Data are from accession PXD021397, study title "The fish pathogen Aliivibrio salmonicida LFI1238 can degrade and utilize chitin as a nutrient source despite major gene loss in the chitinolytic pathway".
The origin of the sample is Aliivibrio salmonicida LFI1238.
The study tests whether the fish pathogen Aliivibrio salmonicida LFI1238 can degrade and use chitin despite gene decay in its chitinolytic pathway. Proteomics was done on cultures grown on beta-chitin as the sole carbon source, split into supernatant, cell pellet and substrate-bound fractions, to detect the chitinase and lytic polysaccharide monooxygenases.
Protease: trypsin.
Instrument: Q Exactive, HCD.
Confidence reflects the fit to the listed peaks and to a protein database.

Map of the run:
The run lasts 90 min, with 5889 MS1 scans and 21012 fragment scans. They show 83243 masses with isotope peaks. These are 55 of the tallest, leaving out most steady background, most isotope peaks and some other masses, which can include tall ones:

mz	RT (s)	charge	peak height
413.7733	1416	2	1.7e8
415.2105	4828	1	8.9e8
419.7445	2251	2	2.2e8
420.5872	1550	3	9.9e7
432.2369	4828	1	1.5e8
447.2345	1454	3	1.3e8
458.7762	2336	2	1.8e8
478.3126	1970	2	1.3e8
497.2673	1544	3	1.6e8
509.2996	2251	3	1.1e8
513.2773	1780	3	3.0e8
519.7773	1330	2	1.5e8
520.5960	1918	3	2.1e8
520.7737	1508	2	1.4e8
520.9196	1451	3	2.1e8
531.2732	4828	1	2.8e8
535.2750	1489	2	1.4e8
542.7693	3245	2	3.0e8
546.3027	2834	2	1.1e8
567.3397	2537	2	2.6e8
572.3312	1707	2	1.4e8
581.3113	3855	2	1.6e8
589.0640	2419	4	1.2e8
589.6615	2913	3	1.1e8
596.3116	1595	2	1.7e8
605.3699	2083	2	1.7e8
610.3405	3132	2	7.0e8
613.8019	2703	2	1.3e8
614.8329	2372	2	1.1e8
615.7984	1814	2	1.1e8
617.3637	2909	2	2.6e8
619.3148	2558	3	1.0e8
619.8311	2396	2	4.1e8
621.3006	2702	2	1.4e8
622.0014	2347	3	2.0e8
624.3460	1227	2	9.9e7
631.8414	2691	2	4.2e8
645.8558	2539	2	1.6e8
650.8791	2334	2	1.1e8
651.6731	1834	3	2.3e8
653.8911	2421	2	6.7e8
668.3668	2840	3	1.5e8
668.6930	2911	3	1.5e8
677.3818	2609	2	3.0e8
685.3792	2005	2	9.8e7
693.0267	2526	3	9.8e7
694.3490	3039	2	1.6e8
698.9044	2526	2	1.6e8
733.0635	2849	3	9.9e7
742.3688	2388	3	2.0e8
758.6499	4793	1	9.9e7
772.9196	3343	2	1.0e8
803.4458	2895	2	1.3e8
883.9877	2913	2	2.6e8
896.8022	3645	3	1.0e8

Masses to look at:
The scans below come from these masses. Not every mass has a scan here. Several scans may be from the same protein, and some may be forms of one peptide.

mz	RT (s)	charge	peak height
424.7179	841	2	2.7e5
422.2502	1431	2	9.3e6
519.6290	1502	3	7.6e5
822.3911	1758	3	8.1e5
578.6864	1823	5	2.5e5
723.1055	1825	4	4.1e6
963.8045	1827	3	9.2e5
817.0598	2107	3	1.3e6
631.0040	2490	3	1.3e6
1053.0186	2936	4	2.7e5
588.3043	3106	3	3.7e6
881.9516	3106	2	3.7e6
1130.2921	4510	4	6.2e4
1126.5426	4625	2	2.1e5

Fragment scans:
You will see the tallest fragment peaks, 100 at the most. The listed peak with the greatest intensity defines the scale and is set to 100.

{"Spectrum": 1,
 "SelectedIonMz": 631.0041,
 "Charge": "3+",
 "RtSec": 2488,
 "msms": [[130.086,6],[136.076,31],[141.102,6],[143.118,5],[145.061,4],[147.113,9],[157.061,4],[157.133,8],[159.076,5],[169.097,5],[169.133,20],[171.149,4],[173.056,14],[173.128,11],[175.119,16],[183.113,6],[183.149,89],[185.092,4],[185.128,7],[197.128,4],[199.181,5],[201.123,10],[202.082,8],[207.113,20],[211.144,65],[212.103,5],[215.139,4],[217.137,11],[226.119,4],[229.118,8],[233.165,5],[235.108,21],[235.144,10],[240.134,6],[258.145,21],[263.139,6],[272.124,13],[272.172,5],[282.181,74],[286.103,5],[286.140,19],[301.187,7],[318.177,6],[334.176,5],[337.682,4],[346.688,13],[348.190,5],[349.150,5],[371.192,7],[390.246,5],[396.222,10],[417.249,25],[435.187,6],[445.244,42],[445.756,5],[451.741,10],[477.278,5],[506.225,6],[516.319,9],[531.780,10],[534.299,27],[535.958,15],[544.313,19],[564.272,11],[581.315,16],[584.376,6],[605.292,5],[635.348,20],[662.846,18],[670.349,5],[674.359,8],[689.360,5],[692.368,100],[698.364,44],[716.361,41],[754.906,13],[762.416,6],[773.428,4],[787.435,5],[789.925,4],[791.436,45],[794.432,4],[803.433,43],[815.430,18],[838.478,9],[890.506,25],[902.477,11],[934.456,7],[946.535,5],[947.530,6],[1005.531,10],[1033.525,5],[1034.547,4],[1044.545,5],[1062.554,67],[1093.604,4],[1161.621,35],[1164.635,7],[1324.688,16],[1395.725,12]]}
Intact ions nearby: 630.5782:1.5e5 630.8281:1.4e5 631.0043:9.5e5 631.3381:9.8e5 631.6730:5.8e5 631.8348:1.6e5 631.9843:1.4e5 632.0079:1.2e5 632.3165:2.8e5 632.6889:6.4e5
Peak labels:
- 147.113: y1
- 390.246: y3
- 477.278: y4
- 534.299: y5
- 635.348: y6
- 318.177: y6^2+
- 692.368: y7
- 346.688: y7^2+
- 791.436: y8
- 396.222: y8^2+
- 890.506: y9
- 445.756: y9^2+
- 1005.531: y10
- 1062.554: y11
- 531.780: y11^2+
- 1161.621: y12
- 581.315: y12^2+
- 1324.688: y13
- 662.846: y13^2+
- 1395.725: y14
- 698.364: y14^2+
- 754.906: y15^2+
- 803.433: y16^2+
- 535.958: y16^3+
- 173.056: b2
- 286.140: b3
- 130.086: y1-NH3
- 674.359: y7-H2O
- 337.682: y7-H2O^2+
- 773.428: y8-H2O
- 1044.545: y11-H2O
- 689.360: y14-H2O^2+
- 794.432: y16-H2O^2+
- 145.061: a2
- 258.145: a3
- 157.133: internal LA-CO
- 159.076: internal GT
- 183.149: internal IP-CO
- 185.128: internal LA
- 207.113: internal AY-CO
- 211.144: internal IP
- 235.108: internal AY
- 235.144: internal YV-CO
- 263.139: internal YV
- 272.124: internal VGD
- 282.181: internal PLA
- 334.176: internal AYV
- 348.190: internal LAY
- 371.192: internal VGDV
- 435.187: internal YVGD
- 445.244: internal PLAY
- 544.313: internal PLAYV
- 136.076: imm. Y
Candidate peptides:
1) DGIPLAYVGDVVGTGSSRK (0.99)

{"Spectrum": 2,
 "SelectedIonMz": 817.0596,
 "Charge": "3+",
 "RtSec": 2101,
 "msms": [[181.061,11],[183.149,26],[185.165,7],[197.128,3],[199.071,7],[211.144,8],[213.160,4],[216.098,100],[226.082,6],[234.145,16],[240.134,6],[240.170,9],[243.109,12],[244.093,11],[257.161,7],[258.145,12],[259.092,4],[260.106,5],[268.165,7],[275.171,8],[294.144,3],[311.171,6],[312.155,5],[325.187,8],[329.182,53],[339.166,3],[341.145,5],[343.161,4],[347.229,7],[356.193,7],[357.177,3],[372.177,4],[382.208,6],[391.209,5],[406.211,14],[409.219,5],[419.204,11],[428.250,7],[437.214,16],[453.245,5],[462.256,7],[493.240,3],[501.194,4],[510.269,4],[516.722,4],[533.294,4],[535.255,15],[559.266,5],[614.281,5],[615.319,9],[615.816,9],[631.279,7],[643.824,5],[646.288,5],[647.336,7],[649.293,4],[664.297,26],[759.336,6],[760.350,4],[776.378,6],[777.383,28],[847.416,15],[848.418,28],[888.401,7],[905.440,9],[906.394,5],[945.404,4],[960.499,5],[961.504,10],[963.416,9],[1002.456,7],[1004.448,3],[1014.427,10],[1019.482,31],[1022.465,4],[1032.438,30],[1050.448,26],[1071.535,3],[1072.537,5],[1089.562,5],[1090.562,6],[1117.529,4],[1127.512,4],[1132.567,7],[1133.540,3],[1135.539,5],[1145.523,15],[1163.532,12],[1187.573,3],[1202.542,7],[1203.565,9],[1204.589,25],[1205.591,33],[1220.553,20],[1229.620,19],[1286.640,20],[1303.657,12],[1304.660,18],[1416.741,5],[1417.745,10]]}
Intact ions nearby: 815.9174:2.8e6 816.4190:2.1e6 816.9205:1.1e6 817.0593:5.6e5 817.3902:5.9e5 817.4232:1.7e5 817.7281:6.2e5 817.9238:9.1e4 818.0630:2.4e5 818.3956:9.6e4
Peak labels:
- 275.171: y2
- 406.211: y3
- 535.255: y4
- 664.297: y5
- 777.383: y6
- 905.440: y7
- 1019.482: y8
- 1132.567: y9
- 1229.620: y10
- 615.319: y10^2+
- 1286.640: y11
- 643.824: y11^2+
- 437.214: b4
- 649.293: b6
- 906.394: b8
- 963.416: b9
- 1050.448: b10
- 1163.532: b11
- 1220.553: b12
- 257.161: y2-H2O
- 258.145: y2-NH3
- 646.288: y5-H2O
- 760.350: y6-NH3
- 1002.456: y8-NH3
- 419.204: b4-H2O
- 631.279: b6-H2O
- 759.336: b7-H2O
- 945.404: b9-H2O
- 1032.438: b10-H2O
- 516.722: b10-H2O^2+
- 1145.523: b11-H2O
- 1202.542: b12-H2O
- 409.219: a4
- 1135.539: a11
- 268.165: internal IGP
- 325.187: internal PIN
- 341.145: internal PDQ
- 356.193: internal INQ
- 372.177: internal IEE
- 382.208: internal GPIN
- 453.245: internal PINQ
- 615.816: y10^2+ iso1
Candidate peptides:
1) EGIHPDQEGSIGPINQIEEMQK (0.99)
Looks chimeric with: SQLVDQIAENADISK, charge 2, m/z 815.92; its peaks: b2 216.098, y2 234.145, b3 329.182, y3 347.229, b4 428.250, y4 462.256, y5 533.294, y6 647.336, y7 776.378, y8 847.416, y9 960.499

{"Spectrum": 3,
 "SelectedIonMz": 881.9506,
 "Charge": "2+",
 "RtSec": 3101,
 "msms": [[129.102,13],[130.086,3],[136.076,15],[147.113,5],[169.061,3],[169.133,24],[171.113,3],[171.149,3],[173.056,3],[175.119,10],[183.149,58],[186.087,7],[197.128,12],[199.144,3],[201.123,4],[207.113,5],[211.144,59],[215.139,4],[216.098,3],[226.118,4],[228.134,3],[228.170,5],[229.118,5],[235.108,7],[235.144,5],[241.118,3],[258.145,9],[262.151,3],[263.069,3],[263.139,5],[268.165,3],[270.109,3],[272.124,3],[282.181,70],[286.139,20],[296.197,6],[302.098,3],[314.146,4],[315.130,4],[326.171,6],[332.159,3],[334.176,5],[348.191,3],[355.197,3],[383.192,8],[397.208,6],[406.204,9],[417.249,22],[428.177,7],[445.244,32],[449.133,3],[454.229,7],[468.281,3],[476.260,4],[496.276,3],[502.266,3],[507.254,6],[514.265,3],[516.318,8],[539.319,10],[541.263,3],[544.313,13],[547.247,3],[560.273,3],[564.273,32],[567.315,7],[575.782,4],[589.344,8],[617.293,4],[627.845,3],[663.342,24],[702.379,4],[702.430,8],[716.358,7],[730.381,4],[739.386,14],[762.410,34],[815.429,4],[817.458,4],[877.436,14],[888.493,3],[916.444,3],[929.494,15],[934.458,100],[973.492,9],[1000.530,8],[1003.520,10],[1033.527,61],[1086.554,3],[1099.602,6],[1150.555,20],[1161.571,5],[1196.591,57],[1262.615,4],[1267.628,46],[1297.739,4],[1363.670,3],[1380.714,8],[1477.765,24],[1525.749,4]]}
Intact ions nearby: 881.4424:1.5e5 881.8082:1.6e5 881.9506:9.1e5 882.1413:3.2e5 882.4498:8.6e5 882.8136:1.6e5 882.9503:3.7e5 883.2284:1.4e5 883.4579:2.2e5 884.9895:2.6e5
Relative to scan 1, this peptide measures about 128.10 Da lighter. The peaks in common include scan 1's b2 and b3. Shifted by that mass: that scan's y5 to 406.204 (y4 here), y6 to 507.254 (y5 here), y7 to 564.273 (y6 here), y8 to 663.342 (y7 here), y9 to 762.410 (y8 here).
Peak labels:
- 175.119: y1
- 262.151: y2
- 406.204: y4
- 507.254: y5
- 564.273: y6
- 663.342: y7
- 762.410: y8
- 877.436: y9
- 934.458: y10
- 1033.527: y11
- 1196.591: y12
- 1267.628: y13
- 1380.714: y14
- 1477.765: y15
- 739.386: y15^2+
- 173.056: b2
- 286.139: b3
- 383.192: b4
- 496.276: b5
- 567.315: b6
- 730.381: b7
- 332.159: y3-NH3
- 547.247: y6-NH3
- 916.444: y10-H2O
- 815.429: y17-H2O^2+
- 258.145: a3
- 355.197: a4
- 468.281: a5
- 539.319: a6
- 702.379: a7
- 171.113: internal GI
- 171.149: internal VV-CO
- 183.149: internal IP-CO
- 199.144: internal VV
- 207.113: internal AY-CO
- 211.144: internal IP
- 216.098: internal GTG
- 235.108: internal AY
- 235.144: internal YV-CO
- 263.139: internal YV
- 268.165: internal GIP
- 272.124: internal VGD
- 282.181: internal PLA
- 334.176: internal AYV
- 348.191: internal LAY
- 445.244: internal PLAY
- 544.313: internal PLAYV
- 136.076: imm. Y
Candidate peptides:
1) DGIPLAYVGDVVGTGSSR (0.99)
Looks chimeric with: HGPLALIDADM(+15.99)PVVVVAPTNDLLEK, charge 3, m/z 881.81; its peaks: y1 147.113, b5 476.260, b6 589.344, b7 702.430, b8 817.458, b9 888.493, y8 929.494, y9 1000.530, b10 1003.520, y10 1099.602, b11 1150.555, y12 1297.739

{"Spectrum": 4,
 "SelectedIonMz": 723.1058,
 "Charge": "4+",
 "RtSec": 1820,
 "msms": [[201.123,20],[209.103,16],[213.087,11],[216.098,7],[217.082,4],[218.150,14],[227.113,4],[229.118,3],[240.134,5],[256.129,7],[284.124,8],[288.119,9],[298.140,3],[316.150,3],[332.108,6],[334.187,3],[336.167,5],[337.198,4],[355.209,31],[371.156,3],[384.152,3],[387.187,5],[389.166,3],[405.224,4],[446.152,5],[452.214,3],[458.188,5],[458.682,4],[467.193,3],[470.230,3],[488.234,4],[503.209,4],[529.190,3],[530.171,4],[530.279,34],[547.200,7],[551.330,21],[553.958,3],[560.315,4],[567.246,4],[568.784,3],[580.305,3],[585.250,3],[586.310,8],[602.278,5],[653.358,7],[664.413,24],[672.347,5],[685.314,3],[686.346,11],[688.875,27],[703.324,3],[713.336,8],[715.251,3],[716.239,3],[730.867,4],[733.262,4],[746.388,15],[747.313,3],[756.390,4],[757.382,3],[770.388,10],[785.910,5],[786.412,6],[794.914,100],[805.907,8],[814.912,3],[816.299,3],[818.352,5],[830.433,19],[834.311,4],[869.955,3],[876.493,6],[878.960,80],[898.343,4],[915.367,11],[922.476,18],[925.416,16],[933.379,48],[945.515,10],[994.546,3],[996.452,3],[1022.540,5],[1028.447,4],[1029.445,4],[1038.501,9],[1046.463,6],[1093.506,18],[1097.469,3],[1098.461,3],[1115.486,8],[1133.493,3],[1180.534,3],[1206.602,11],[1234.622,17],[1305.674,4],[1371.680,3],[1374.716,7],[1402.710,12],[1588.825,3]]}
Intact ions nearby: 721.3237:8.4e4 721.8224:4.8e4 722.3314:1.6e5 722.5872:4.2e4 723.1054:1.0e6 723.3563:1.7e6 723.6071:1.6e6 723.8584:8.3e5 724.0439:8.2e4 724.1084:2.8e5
Peak labels:
- 218.150: y2
- 355.209: y3
- 551.330: y5
- 664.413: y6
- 876.493: y8
- 560.315: y10^2+
- 653.358: y11^2+
- 688.875: y12^2+
- 746.388: y13^2+
- 1588.825: y14
- 794.914: y14^2+
- 530.279: y14^3+
- 830.433: y15^2+
- 553.958: y15^3+
- 878.960: y16^2+
- 586.310: y16^3+
- 922.476: y17^2+
- 201.123: b2
- 387.187: b4
- 488.234: b5
- 602.278: b6
- 703.324: b7
- 818.352: b8
- 933.379: b9
- 1046.463: b10
- 1133.493: b11
- 337.198: y3-H2O
- 785.910: y14-H2O^2+
- 869.955: y16-H2O^2+
- 240.134: b3-H2O
- 585.250: b6-NH3
- 685.314: b7-H2O
- 915.367: b9-H2O
- 1028.447: b10-H2O
- 1029.445: b10-NH3
- 1115.486: b11-H2O
- 209.103: internal HA
- 213.087: internal PD
- 216.098: internal TN
- 217.082: internal TD
- 229.118: internal DL
- 256.129: internal SPA
- 284.124: internal APD
- 288.119: internal TGE
- 298.140: internal DLS-H2O
- 316.150: internal DLS
- 332.108: internal TDD
- 334.187: internal PVH
- 389.166: internal TGET
- 405.224: internal PVHA
- 446.152: internal NTDD
- 452.214: internal PAPDA
- 713.336: internal PDAWSR
- 786.412: y14-H2O^2+ iso1
Candidate peptides:
1) VTGETNTDDLSPAPDAWSRPDIPVHAK (0.99)

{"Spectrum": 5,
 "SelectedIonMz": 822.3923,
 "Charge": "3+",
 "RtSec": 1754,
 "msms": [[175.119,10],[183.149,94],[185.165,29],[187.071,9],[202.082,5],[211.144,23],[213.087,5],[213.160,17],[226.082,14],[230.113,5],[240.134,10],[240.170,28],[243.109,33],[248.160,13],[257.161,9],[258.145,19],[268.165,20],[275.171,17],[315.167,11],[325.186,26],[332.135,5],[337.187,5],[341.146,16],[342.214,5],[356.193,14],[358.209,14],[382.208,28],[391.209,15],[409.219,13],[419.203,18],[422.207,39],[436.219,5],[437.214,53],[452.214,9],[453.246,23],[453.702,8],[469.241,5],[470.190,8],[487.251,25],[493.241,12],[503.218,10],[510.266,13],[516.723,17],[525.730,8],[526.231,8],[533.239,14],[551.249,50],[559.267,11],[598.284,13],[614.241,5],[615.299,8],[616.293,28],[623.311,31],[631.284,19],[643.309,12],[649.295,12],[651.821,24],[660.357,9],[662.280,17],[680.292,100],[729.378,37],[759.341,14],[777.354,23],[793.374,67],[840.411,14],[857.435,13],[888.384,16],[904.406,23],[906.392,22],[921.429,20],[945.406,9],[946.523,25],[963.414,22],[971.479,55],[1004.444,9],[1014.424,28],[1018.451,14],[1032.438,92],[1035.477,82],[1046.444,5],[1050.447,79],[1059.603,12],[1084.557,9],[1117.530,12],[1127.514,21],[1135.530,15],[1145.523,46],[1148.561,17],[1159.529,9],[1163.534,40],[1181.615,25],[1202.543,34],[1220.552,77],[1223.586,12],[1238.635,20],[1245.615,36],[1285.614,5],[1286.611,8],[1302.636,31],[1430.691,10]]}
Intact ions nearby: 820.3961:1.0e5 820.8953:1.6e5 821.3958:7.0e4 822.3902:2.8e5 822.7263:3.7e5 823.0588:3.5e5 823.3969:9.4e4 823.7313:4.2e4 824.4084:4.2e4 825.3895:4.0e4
Relative to scan 2, the neutral mass is about 16.00 Da heavier. Shared peaks include that scan's b4, b6, b8, b9, b10, b11, b12 and y2. Shifted by that mass: scan 2's y3 to 422.207, y4 to 551.249, y5 to 680.292, y6 to 793.374, y7 to 921.429.
Peak labels:
- 275.171: y2
- 422.207: y3
- 551.249: y4
- 680.292: y5
- 793.374: y6
- 921.429: y7
- 1035.477: y8
- 1148.561: y9
- 1245.615: y10
- 623.311: y10^2+
- 1302.636: y11
- 651.821: y11^2+
- 187.071: b2
- 437.214: b4
- 649.295: b6
- 777.354: b7
- 906.392: b8
- 453.702: b8^2+
- 963.414: b9
- 1050.447: b10
- 525.730: b10^2+
- 1163.534: b11
- 1220.552: b12
- 1430.691: b14
- 257.161: y2-H2O
- 258.145: y2-NH3
- 358.209: y3-CH4SO
- 487.251: y4-CH4SO
- 533.239: y4-H2O
- 616.293: y5-CH4SO
- 662.280: y5-H2O
- 332.135: y5-NH3^2+
- 729.378: y6-CH4SO
- 857.435: y7-CH4SO
- 904.406: y7-NH3
- 452.214: y7-H2O^2+
- 971.479: y8-CH4SO
- 1018.451: y8-NH3
- 1084.557: y9-CH4SO
- 1181.615: y10-CH4SO
- 1238.635: y11-CH4SO
- 1285.614: y11-NH3
- 643.309: y11-NH3^2+
- 419.203: b4-H2O
- 631.284: b6-H2O
- 759.341: b7-H2O
- 888.384: b8-H2O
- 945.406: b9-H2O
- 1032.438: b10-H2O
- 516.723: b10-H2O^2+
- 1145.523: b11-H2O
- 1202.543: b12-H2O
- 409.219: a4
- 1135.530: a11
- 183.149: internal PI-CO
- 211.144: internal PI
- 213.087: internal PD
- 243.109: internal NQ
- 268.165: internal IGP
- 315.167: internal GSIG
- 325.186: internal PIN
- 341.146: internal PDQ
- 356.193: internal INQ
- 382.208: internal GPIN
- 453.246: internal PINQ
- 470.190: internal PDQE
- 614.241: internal PDQEGS
- 526.231: b10^2+ iso1
Candidate peptides:
1) EGIHPDQEGSIGPINQIEEM(+15.99)QK (0.99)

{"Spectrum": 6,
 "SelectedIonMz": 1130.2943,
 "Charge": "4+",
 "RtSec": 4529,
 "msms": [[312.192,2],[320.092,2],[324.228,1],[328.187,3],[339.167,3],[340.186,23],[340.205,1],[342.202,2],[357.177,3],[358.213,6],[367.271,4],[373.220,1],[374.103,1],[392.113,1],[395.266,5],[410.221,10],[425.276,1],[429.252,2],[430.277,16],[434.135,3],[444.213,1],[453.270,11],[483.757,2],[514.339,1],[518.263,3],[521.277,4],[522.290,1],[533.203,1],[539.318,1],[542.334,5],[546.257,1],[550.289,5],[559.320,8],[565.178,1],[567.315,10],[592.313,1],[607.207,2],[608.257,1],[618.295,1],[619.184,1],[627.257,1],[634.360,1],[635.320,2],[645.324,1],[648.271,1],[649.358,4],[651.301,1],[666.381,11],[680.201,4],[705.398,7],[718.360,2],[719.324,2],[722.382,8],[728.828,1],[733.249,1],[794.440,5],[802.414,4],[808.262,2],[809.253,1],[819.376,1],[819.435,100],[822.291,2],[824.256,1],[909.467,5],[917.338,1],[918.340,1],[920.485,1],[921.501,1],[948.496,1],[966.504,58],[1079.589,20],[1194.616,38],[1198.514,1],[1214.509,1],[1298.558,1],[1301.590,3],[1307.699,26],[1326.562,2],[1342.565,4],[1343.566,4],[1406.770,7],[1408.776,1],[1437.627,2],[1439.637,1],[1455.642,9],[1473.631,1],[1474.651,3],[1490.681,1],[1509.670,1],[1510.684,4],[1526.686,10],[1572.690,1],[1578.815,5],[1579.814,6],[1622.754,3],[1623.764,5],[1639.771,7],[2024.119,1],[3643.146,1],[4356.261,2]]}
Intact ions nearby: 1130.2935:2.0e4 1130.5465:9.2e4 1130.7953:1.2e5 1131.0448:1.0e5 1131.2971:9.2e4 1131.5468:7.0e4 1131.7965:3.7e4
Peak labels:
- 430.277: y4
- 559.320: y5
- 722.382: y6
- 410.221: y7^2+
- 966.504: y8
- 483.757: y8^2+
- 1079.589: y9
- 1194.616: y10
- 1307.699: y11
- 1406.770: y12
- 1578.815: y14
- 395.266: b4
- 542.334: b5
- 705.398: b6
- 819.435: b7
- 920.485: b8
- 1455.642: b13
- 1526.686: b14
- 1639.771: b15
- 948.496: y8-H2O
- 802.414: b7-NH3
- 1437.627: b13-H2O
- 1509.670: b14-NH3
- 1622.754: b15-NH3
- 367.271: a4
- 514.339: a5
- 320.092: internal M(+15.99)GD
- 324.228: internal LPI
- 328.187: internal DVI
- 339.167: internal ELN-H2O
- 340.186: internal PIE
- 342.202: internal IDI
- 357.177: internal ELN
- 358.213: internal PIF
- 374.103: internal M(+15.99)ED-H2O
- 392.113: internal M(+15.99)ED
- 429.252: internal APIF
- 434.135: internal NM(+15.99)GD
- 453.270: internal LPIE
- 521.277: internal PIFY
- 546.257: internal PYEGV
- 567.315: internal PIELN
- 635.320: internal PIFYN
- 645.324: internal PYEGVV
- 666.381: internal PIELNV
- 1579.814: y14 iso1
- 1623.764: b15-NH3 iso1
Candidate peptides:
1) IAPIFYNTM(+15.99)EDSGALPIELNVQDMNM(+15.99)GDVIDIFPYEGVVR (0.50)
2) IAPIFYNTM(+15.99)EDSGALPIELNVQDM(+15.99)NMGDVIDIFPYEGVVR (0.40)
The site of the modification is ambiguous.

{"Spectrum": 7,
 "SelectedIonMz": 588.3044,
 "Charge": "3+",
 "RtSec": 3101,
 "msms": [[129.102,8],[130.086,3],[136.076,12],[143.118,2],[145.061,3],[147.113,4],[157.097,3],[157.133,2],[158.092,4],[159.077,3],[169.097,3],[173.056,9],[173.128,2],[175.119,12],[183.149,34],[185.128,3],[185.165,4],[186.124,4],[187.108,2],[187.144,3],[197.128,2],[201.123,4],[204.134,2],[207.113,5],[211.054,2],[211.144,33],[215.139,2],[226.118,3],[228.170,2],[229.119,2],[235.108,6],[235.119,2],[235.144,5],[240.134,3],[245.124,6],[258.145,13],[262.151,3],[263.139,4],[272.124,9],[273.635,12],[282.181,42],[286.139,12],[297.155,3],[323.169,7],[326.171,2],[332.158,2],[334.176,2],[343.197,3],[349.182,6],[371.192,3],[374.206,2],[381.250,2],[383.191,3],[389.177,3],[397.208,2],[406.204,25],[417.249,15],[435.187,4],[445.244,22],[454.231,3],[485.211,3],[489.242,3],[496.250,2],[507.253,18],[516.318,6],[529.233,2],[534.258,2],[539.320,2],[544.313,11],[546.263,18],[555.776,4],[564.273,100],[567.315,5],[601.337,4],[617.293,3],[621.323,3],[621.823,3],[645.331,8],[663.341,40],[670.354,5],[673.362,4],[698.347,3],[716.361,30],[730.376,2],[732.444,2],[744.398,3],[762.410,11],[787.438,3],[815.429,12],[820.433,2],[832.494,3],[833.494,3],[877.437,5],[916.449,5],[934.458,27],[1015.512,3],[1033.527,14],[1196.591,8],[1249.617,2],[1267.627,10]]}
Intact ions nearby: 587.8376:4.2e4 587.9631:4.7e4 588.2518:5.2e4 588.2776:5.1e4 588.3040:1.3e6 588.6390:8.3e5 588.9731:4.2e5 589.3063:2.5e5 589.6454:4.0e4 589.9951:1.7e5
The same neutral mass as scan 3, in a different charge state and at about the same time. Recurring here: scan 3's y6, y7, y8, y9, y10, y11, y12 and y13.
Peak labels:
- 175.119: y1
- 262.151: y2
- 349.182: y3
- 406.204: y4
- 507.253: y5
- 564.273: y6
- 663.341: y7
- 762.410: y8
- 877.437: y9
- 934.458: y10
- 1033.527: y11
- 1196.591: y12
- 1267.627: y13
- 173.056: b2
- 286.139: b3
- 383.191: b4
- 567.315: b6
- 730.376: b7
- 158.092: y1-NH3
- 245.124: y2-NH3
- 332.158: y3-NH3
- 389.177: y4-NH3
- 489.242: y5-H2O
- 546.263: y6-H2O
- 273.635: y6-H2O^2+
- 645.331: y7-H2O
- 323.169: y7-H2O^2+
- 744.398: y8-H2O
- 916.449: y10-H2O
- 1015.512: y11-H2O
- 1249.617: y13-H2O
- 815.429: y17-H2O^2+
- 145.061: a2
- 258.145: a3
- 539.320: a6
- 129.102: internal VG-CO
- 157.097: internal VG
- 157.133: internal LA-CO
- 159.077: internal GT
- 183.149: internal IP-CO
- 185.128: internal LA
- 207.113: internal AY-CO
- 211.144: internal IP
- 235.108: internal AY
- 235.144: internal YV-CO
- 263.139: internal YV
- 272.124: internal VGD
- 282.181: internal PLA
- 334.176: internal AYV
- 371.192: internal VGDV
- 381.250: internal GIPL
- 435.187: internal YVGD
- 445.244: internal PLAY
- 544.313: internal PLAYV
- 601.337: internal PLAYVG
- 136.076: imm. Y
Candidate peptides:
1) DGIPLAYVGDVVGTGSSR (0.99)

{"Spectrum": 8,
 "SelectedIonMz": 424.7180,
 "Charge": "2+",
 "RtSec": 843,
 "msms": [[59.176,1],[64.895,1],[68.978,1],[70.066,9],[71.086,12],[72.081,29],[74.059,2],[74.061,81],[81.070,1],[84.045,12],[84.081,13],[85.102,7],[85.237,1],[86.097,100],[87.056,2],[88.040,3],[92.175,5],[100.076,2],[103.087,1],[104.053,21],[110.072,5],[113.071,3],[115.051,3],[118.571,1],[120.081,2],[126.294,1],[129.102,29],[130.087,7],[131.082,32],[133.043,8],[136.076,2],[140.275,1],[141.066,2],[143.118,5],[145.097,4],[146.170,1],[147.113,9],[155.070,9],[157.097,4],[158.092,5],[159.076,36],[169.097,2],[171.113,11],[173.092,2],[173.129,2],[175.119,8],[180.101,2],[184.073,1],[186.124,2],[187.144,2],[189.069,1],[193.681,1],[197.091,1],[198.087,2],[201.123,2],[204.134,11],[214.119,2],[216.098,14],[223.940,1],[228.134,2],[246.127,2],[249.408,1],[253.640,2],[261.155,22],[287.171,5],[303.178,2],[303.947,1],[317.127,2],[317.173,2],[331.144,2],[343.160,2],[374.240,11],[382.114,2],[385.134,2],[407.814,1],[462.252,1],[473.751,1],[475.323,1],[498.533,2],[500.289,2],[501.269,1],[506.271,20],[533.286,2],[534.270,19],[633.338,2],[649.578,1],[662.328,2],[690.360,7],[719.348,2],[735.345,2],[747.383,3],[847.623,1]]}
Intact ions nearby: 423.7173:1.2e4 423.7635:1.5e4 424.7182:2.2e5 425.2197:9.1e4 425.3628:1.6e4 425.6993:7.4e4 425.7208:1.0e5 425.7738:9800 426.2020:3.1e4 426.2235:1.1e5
Peak labels:
- 147.113: y1
- 204.134: y2
- 261.155: y3
- 374.240: y4
- 534.270: y5
- 633.338: y6
- 317.173: y6^2+
- 690.360: y7
- 747.383: y8
- 159.076: b2
- 216.098: b3
- 129.102: y1-H2O
- 130.087: y1-NH3
- 186.124: y2-H2O
- 141.066: b2-H2O
- 198.087: b3-H2O
- 74.061: a1
- 131.082: a2
- 87.056: internal GG-CO
- 115.051: internal GG
- 143.118: internal LG-CO
- 157.097: internal GV
- 171.113: internal LG
- 214.119: internal GGV
- 228.134: internal LGG
- 317.127: internal GVC(+57.02)
- 331.144: internal C(+57.02)LG
- 72.081: imm. V
- 84.081: imm. K-NH3
- 86.097: imm. L/I
- 133.043: imm. C(cam)
Candidate peptides:
1) TGGVC(+57.02)LGGK (0.99)

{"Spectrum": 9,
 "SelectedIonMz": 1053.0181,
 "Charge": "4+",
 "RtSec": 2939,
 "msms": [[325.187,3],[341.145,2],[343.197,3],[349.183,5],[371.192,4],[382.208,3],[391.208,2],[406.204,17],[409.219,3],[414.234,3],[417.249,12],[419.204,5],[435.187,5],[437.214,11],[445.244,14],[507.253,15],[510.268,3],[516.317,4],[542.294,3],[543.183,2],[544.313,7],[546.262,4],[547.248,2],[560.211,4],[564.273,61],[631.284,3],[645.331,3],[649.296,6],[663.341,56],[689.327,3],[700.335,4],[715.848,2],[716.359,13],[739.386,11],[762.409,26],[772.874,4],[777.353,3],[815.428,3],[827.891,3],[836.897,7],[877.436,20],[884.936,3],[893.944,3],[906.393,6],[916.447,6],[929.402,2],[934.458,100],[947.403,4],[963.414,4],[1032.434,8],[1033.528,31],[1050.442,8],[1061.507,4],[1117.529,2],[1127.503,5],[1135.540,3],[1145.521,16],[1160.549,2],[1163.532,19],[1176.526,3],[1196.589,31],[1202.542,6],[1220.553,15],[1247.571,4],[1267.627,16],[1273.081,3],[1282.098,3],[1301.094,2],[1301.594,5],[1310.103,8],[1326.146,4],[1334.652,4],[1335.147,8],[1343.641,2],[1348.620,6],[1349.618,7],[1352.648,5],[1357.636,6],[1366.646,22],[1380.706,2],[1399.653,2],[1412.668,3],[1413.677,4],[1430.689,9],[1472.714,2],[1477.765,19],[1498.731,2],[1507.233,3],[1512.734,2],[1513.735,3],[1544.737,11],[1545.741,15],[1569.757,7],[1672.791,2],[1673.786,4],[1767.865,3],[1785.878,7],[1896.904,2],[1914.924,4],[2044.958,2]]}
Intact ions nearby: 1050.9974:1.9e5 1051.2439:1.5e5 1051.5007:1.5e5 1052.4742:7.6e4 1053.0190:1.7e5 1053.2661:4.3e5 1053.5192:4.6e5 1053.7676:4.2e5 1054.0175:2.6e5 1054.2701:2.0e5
Against scan 5, this peptide measures about 1743.89 Da heavier. Shared peaks include scan 5's b6, b7, b8, b9, b10, b11, b12 and b14.
Peak labels:
- 349.183: y3
- 406.204: y4
- 507.253: y5
- 564.273: y6
- 663.341: y7
- 762.409: y8
- 877.436: y9
- 934.458: y10
- 1033.528: y11
- 1196.589: y12
- 1267.627: y13
- 1380.706: y14
- 1477.765: y15
- 739.386: y15^2+
- 437.214: b4
- 649.296: b6
- 777.353: b7
- 906.393: b8
- 963.414: b9
- 1050.442: b10
- 1163.532: b11
- 1220.553: b12
- 1430.689: b14
- 715.848: b14^2+
- 1544.737: b15
- 772.874: b15^2+
- 1672.791: b16
- 836.897: b16^2+
- 1785.878: b17
- 1914.924: b18
- 1310.103: b24^2+
- 1366.646: b25^2+
- 1507.233: b28^2+
- 546.262: y6-H2O
- 547.248: y6-NH3
- 645.331: y7-H2O
- 916.447: y10-H2O
- 815.428: y17-H2O^2+
- 419.204: b4-H2O
- 631.284: b6-H2O
- 1032.434: b10-H2O
- 1145.521: b11-H2O
- 1202.542: b12-H2O
- 1412.668: b14-H2O
- 827.891: b16-H2O^2+
- 1767.865: b17-H2O
- 884.936: b17-NH3^2+
- 1896.904: b18-H2O
- 1273.081: b23-NH3^2+
- 1301.094: b24-H2O^2+
- 1301.594: b24-NH3^2+
- 1357.636: b25-H2O^2+
- 1498.731: b28-NH3^2+
- 409.219: a4
- 1135.540: a11
- 325.187: internal PIN
- 341.145: internal PDQ
- 371.192: internal QIE
- 382.208: internal GPIN
- 414.234: internal KDGI
- 435.187: internal YVGD
- 445.244: internal PLAY
- 544.313: internal PLAYV
- 1413.677: b14-H2O iso1
- 1545.741: b15 iso1
- 1673.786: b16 iso1
Candidate peptides:
1) EGIHPDQEGSIGPINQIEEM(+15.99)QKDGIPLAYVGDVVGTGSSR (0.99)

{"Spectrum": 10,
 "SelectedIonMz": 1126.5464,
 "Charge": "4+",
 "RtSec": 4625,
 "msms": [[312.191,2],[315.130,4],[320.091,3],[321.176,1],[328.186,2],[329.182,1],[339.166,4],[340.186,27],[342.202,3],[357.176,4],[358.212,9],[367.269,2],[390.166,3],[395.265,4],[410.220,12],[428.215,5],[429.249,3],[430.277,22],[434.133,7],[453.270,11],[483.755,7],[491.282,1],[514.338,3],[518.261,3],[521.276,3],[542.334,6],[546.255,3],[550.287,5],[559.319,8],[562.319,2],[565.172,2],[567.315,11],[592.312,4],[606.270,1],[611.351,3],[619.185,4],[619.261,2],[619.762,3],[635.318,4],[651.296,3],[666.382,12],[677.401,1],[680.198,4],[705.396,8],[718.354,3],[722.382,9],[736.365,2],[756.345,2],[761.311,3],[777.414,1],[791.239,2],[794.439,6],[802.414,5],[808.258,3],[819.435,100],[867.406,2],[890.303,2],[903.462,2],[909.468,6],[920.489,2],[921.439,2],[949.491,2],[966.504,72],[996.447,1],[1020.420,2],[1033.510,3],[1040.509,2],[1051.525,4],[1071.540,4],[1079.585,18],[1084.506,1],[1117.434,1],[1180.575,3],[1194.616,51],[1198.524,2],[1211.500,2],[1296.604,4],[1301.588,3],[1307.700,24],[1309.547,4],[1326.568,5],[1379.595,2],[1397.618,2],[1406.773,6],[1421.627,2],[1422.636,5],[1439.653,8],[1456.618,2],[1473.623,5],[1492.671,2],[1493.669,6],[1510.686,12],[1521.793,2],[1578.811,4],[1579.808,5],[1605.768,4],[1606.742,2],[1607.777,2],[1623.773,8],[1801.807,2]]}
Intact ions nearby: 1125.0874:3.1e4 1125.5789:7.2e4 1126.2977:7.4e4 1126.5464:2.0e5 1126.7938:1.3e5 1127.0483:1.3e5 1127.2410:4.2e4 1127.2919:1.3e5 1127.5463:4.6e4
Peak labels:
- 430.277: y4
- 559.319: y5
- 722.382: y6
- 410.220: y7^2+
- 966.504: y8
- 483.755: y8^2+
- 1079.585: y9
- 1194.616: y10
- 1307.700: y11
- 1406.773: y12
- 1521.793: y13
- 1578.811: y14
- 395.265: b4
- 542.334: b5
- 705.396: b6
- 819.435: b7
- 920.489: b8
- 1051.525: b9
- 1180.575: b10
- 1439.653: b13
- 1510.686: b14
- 1623.773: b15
- 802.414: b7-NH3
- 903.462: b8-NH3
- 1033.510: b9-H2O
- 1421.627: b13-H2O
- 1422.636: b13-NH3
- 1492.671: b14-H2O
- 1493.669: b14-NH3
- 1605.768: b15-H2O
- 1606.742: b15-NH3
- 367.269: a4
- 514.338: a5
- 677.401: a6
- 320.091: internal M(+15.99)GD
- 328.186: internal DVI
- 329.182: internal SGAL
- 339.166: internal ELN-H2O
- 340.186: internal PIE
- 342.202: internal IDI
- 357.176: internal ELN
- 358.212: internal PIF
- 390.166: internal PYE
- 429.249: internal APIF
- 434.133: internal NM(+15.99)GD
- 453.270: internal LPIE
- 521.276: internal PIFY
- 546.255: internal PYEGV
- 567.315: internal PIELN
- 635.318: internal PIFYN
- 666.382: internal PIELNV
- 736.365: internal PIFYNT
- 1579.808: y14 iso1
Candidate peptides:
1) IAPIFYNTMEDSGALPIELNVQDMNM(+15.99)GDVIDIFPYEGVVR at M+1 (0.55)
2) IAPIFYNTMEDSGALPIELNVQDM(+15.99)NMGDVIDIFPYEGVVR at M+1 (0.40)
The site of the modification is ambiguous.

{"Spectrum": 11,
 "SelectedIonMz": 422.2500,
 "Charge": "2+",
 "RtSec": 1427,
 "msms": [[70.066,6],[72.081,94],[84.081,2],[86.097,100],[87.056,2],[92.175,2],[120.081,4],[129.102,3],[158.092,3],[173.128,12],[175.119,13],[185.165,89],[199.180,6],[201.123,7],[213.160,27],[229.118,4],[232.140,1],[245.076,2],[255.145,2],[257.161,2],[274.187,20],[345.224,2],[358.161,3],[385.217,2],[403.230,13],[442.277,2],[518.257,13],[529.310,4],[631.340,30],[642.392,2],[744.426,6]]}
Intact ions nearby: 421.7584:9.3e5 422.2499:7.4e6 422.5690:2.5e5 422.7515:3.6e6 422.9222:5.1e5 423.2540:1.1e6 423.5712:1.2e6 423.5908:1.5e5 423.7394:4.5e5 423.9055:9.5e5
Peak labels:
- 175.119: y1
- 274.187: y2
- 403.230: y3
- 518.257: y4
- 631.340: y5
- 744.426: y6
- 213.160: b2
- 158.092: y1-NH3
- 257.161: y2-NH3
- 385.217: y3-H2O
- 185.165: a2
- 201.123: internal LD-CO
- 229.118: internal LD
- 245.076: internal DE
- 358.161: internal LDE
- 72.081: imm. V
- 86.097: imm. L/I
Candidate peptides:
1) VLLDEVR (0.99)

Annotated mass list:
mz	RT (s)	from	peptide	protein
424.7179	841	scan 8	TGGVC(+57.02)LGGK	acnB
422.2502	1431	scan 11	VLLDEVR	acnB
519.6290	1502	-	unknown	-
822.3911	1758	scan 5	EGIHPDQEGSIGPINQIEEM(+15.99)QK	acnB
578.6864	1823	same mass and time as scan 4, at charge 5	VTGETNTDDLSPAPDAWSRPDIPVHAK	acnB
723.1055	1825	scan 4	VTGETNTDDLSPAPDAWSRPDIPVHAK	acnB
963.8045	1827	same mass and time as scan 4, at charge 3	VTGETNTDDLSPAPDAWSRPDIPVHAK	acnB
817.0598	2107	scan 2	EGIHPDQEGSIGPINQIEEMQK	acnB
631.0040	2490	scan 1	DGIPLAYVGDVVGTGSSRK	acnB
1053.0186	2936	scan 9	EGIHPDQEGSIGPINQIEEM(+15.99)QKDGIPLAYVGDVVGTGSSR	acnB
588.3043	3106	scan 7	DGIPLAYVGDVVGTGSSR	acnB
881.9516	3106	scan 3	DGIPLAYVGDVVGTGSSR	acnB
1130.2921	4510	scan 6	IAPIFYNTM(+15.99)EDSGALPIELNVQDMNM(+15.99)GDVIDIFPYEGVVR (site uncertain)	acnB
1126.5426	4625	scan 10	IAPIFYNTMEDSGALPIELNVQDMNM(+15.99)GDVIDIFPYEGVVR at M+1 (site uncertain)	acnB

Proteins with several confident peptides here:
- Scans 1, 2, 3, 4, 5, 6, 7, 8, 9, 10 and 11: 8 peptides of Aconitate hydratase B (acnB, B6EL27). These scans cover residues 173-199, 207-247, 269-317 and 331-337 of its 862 residues.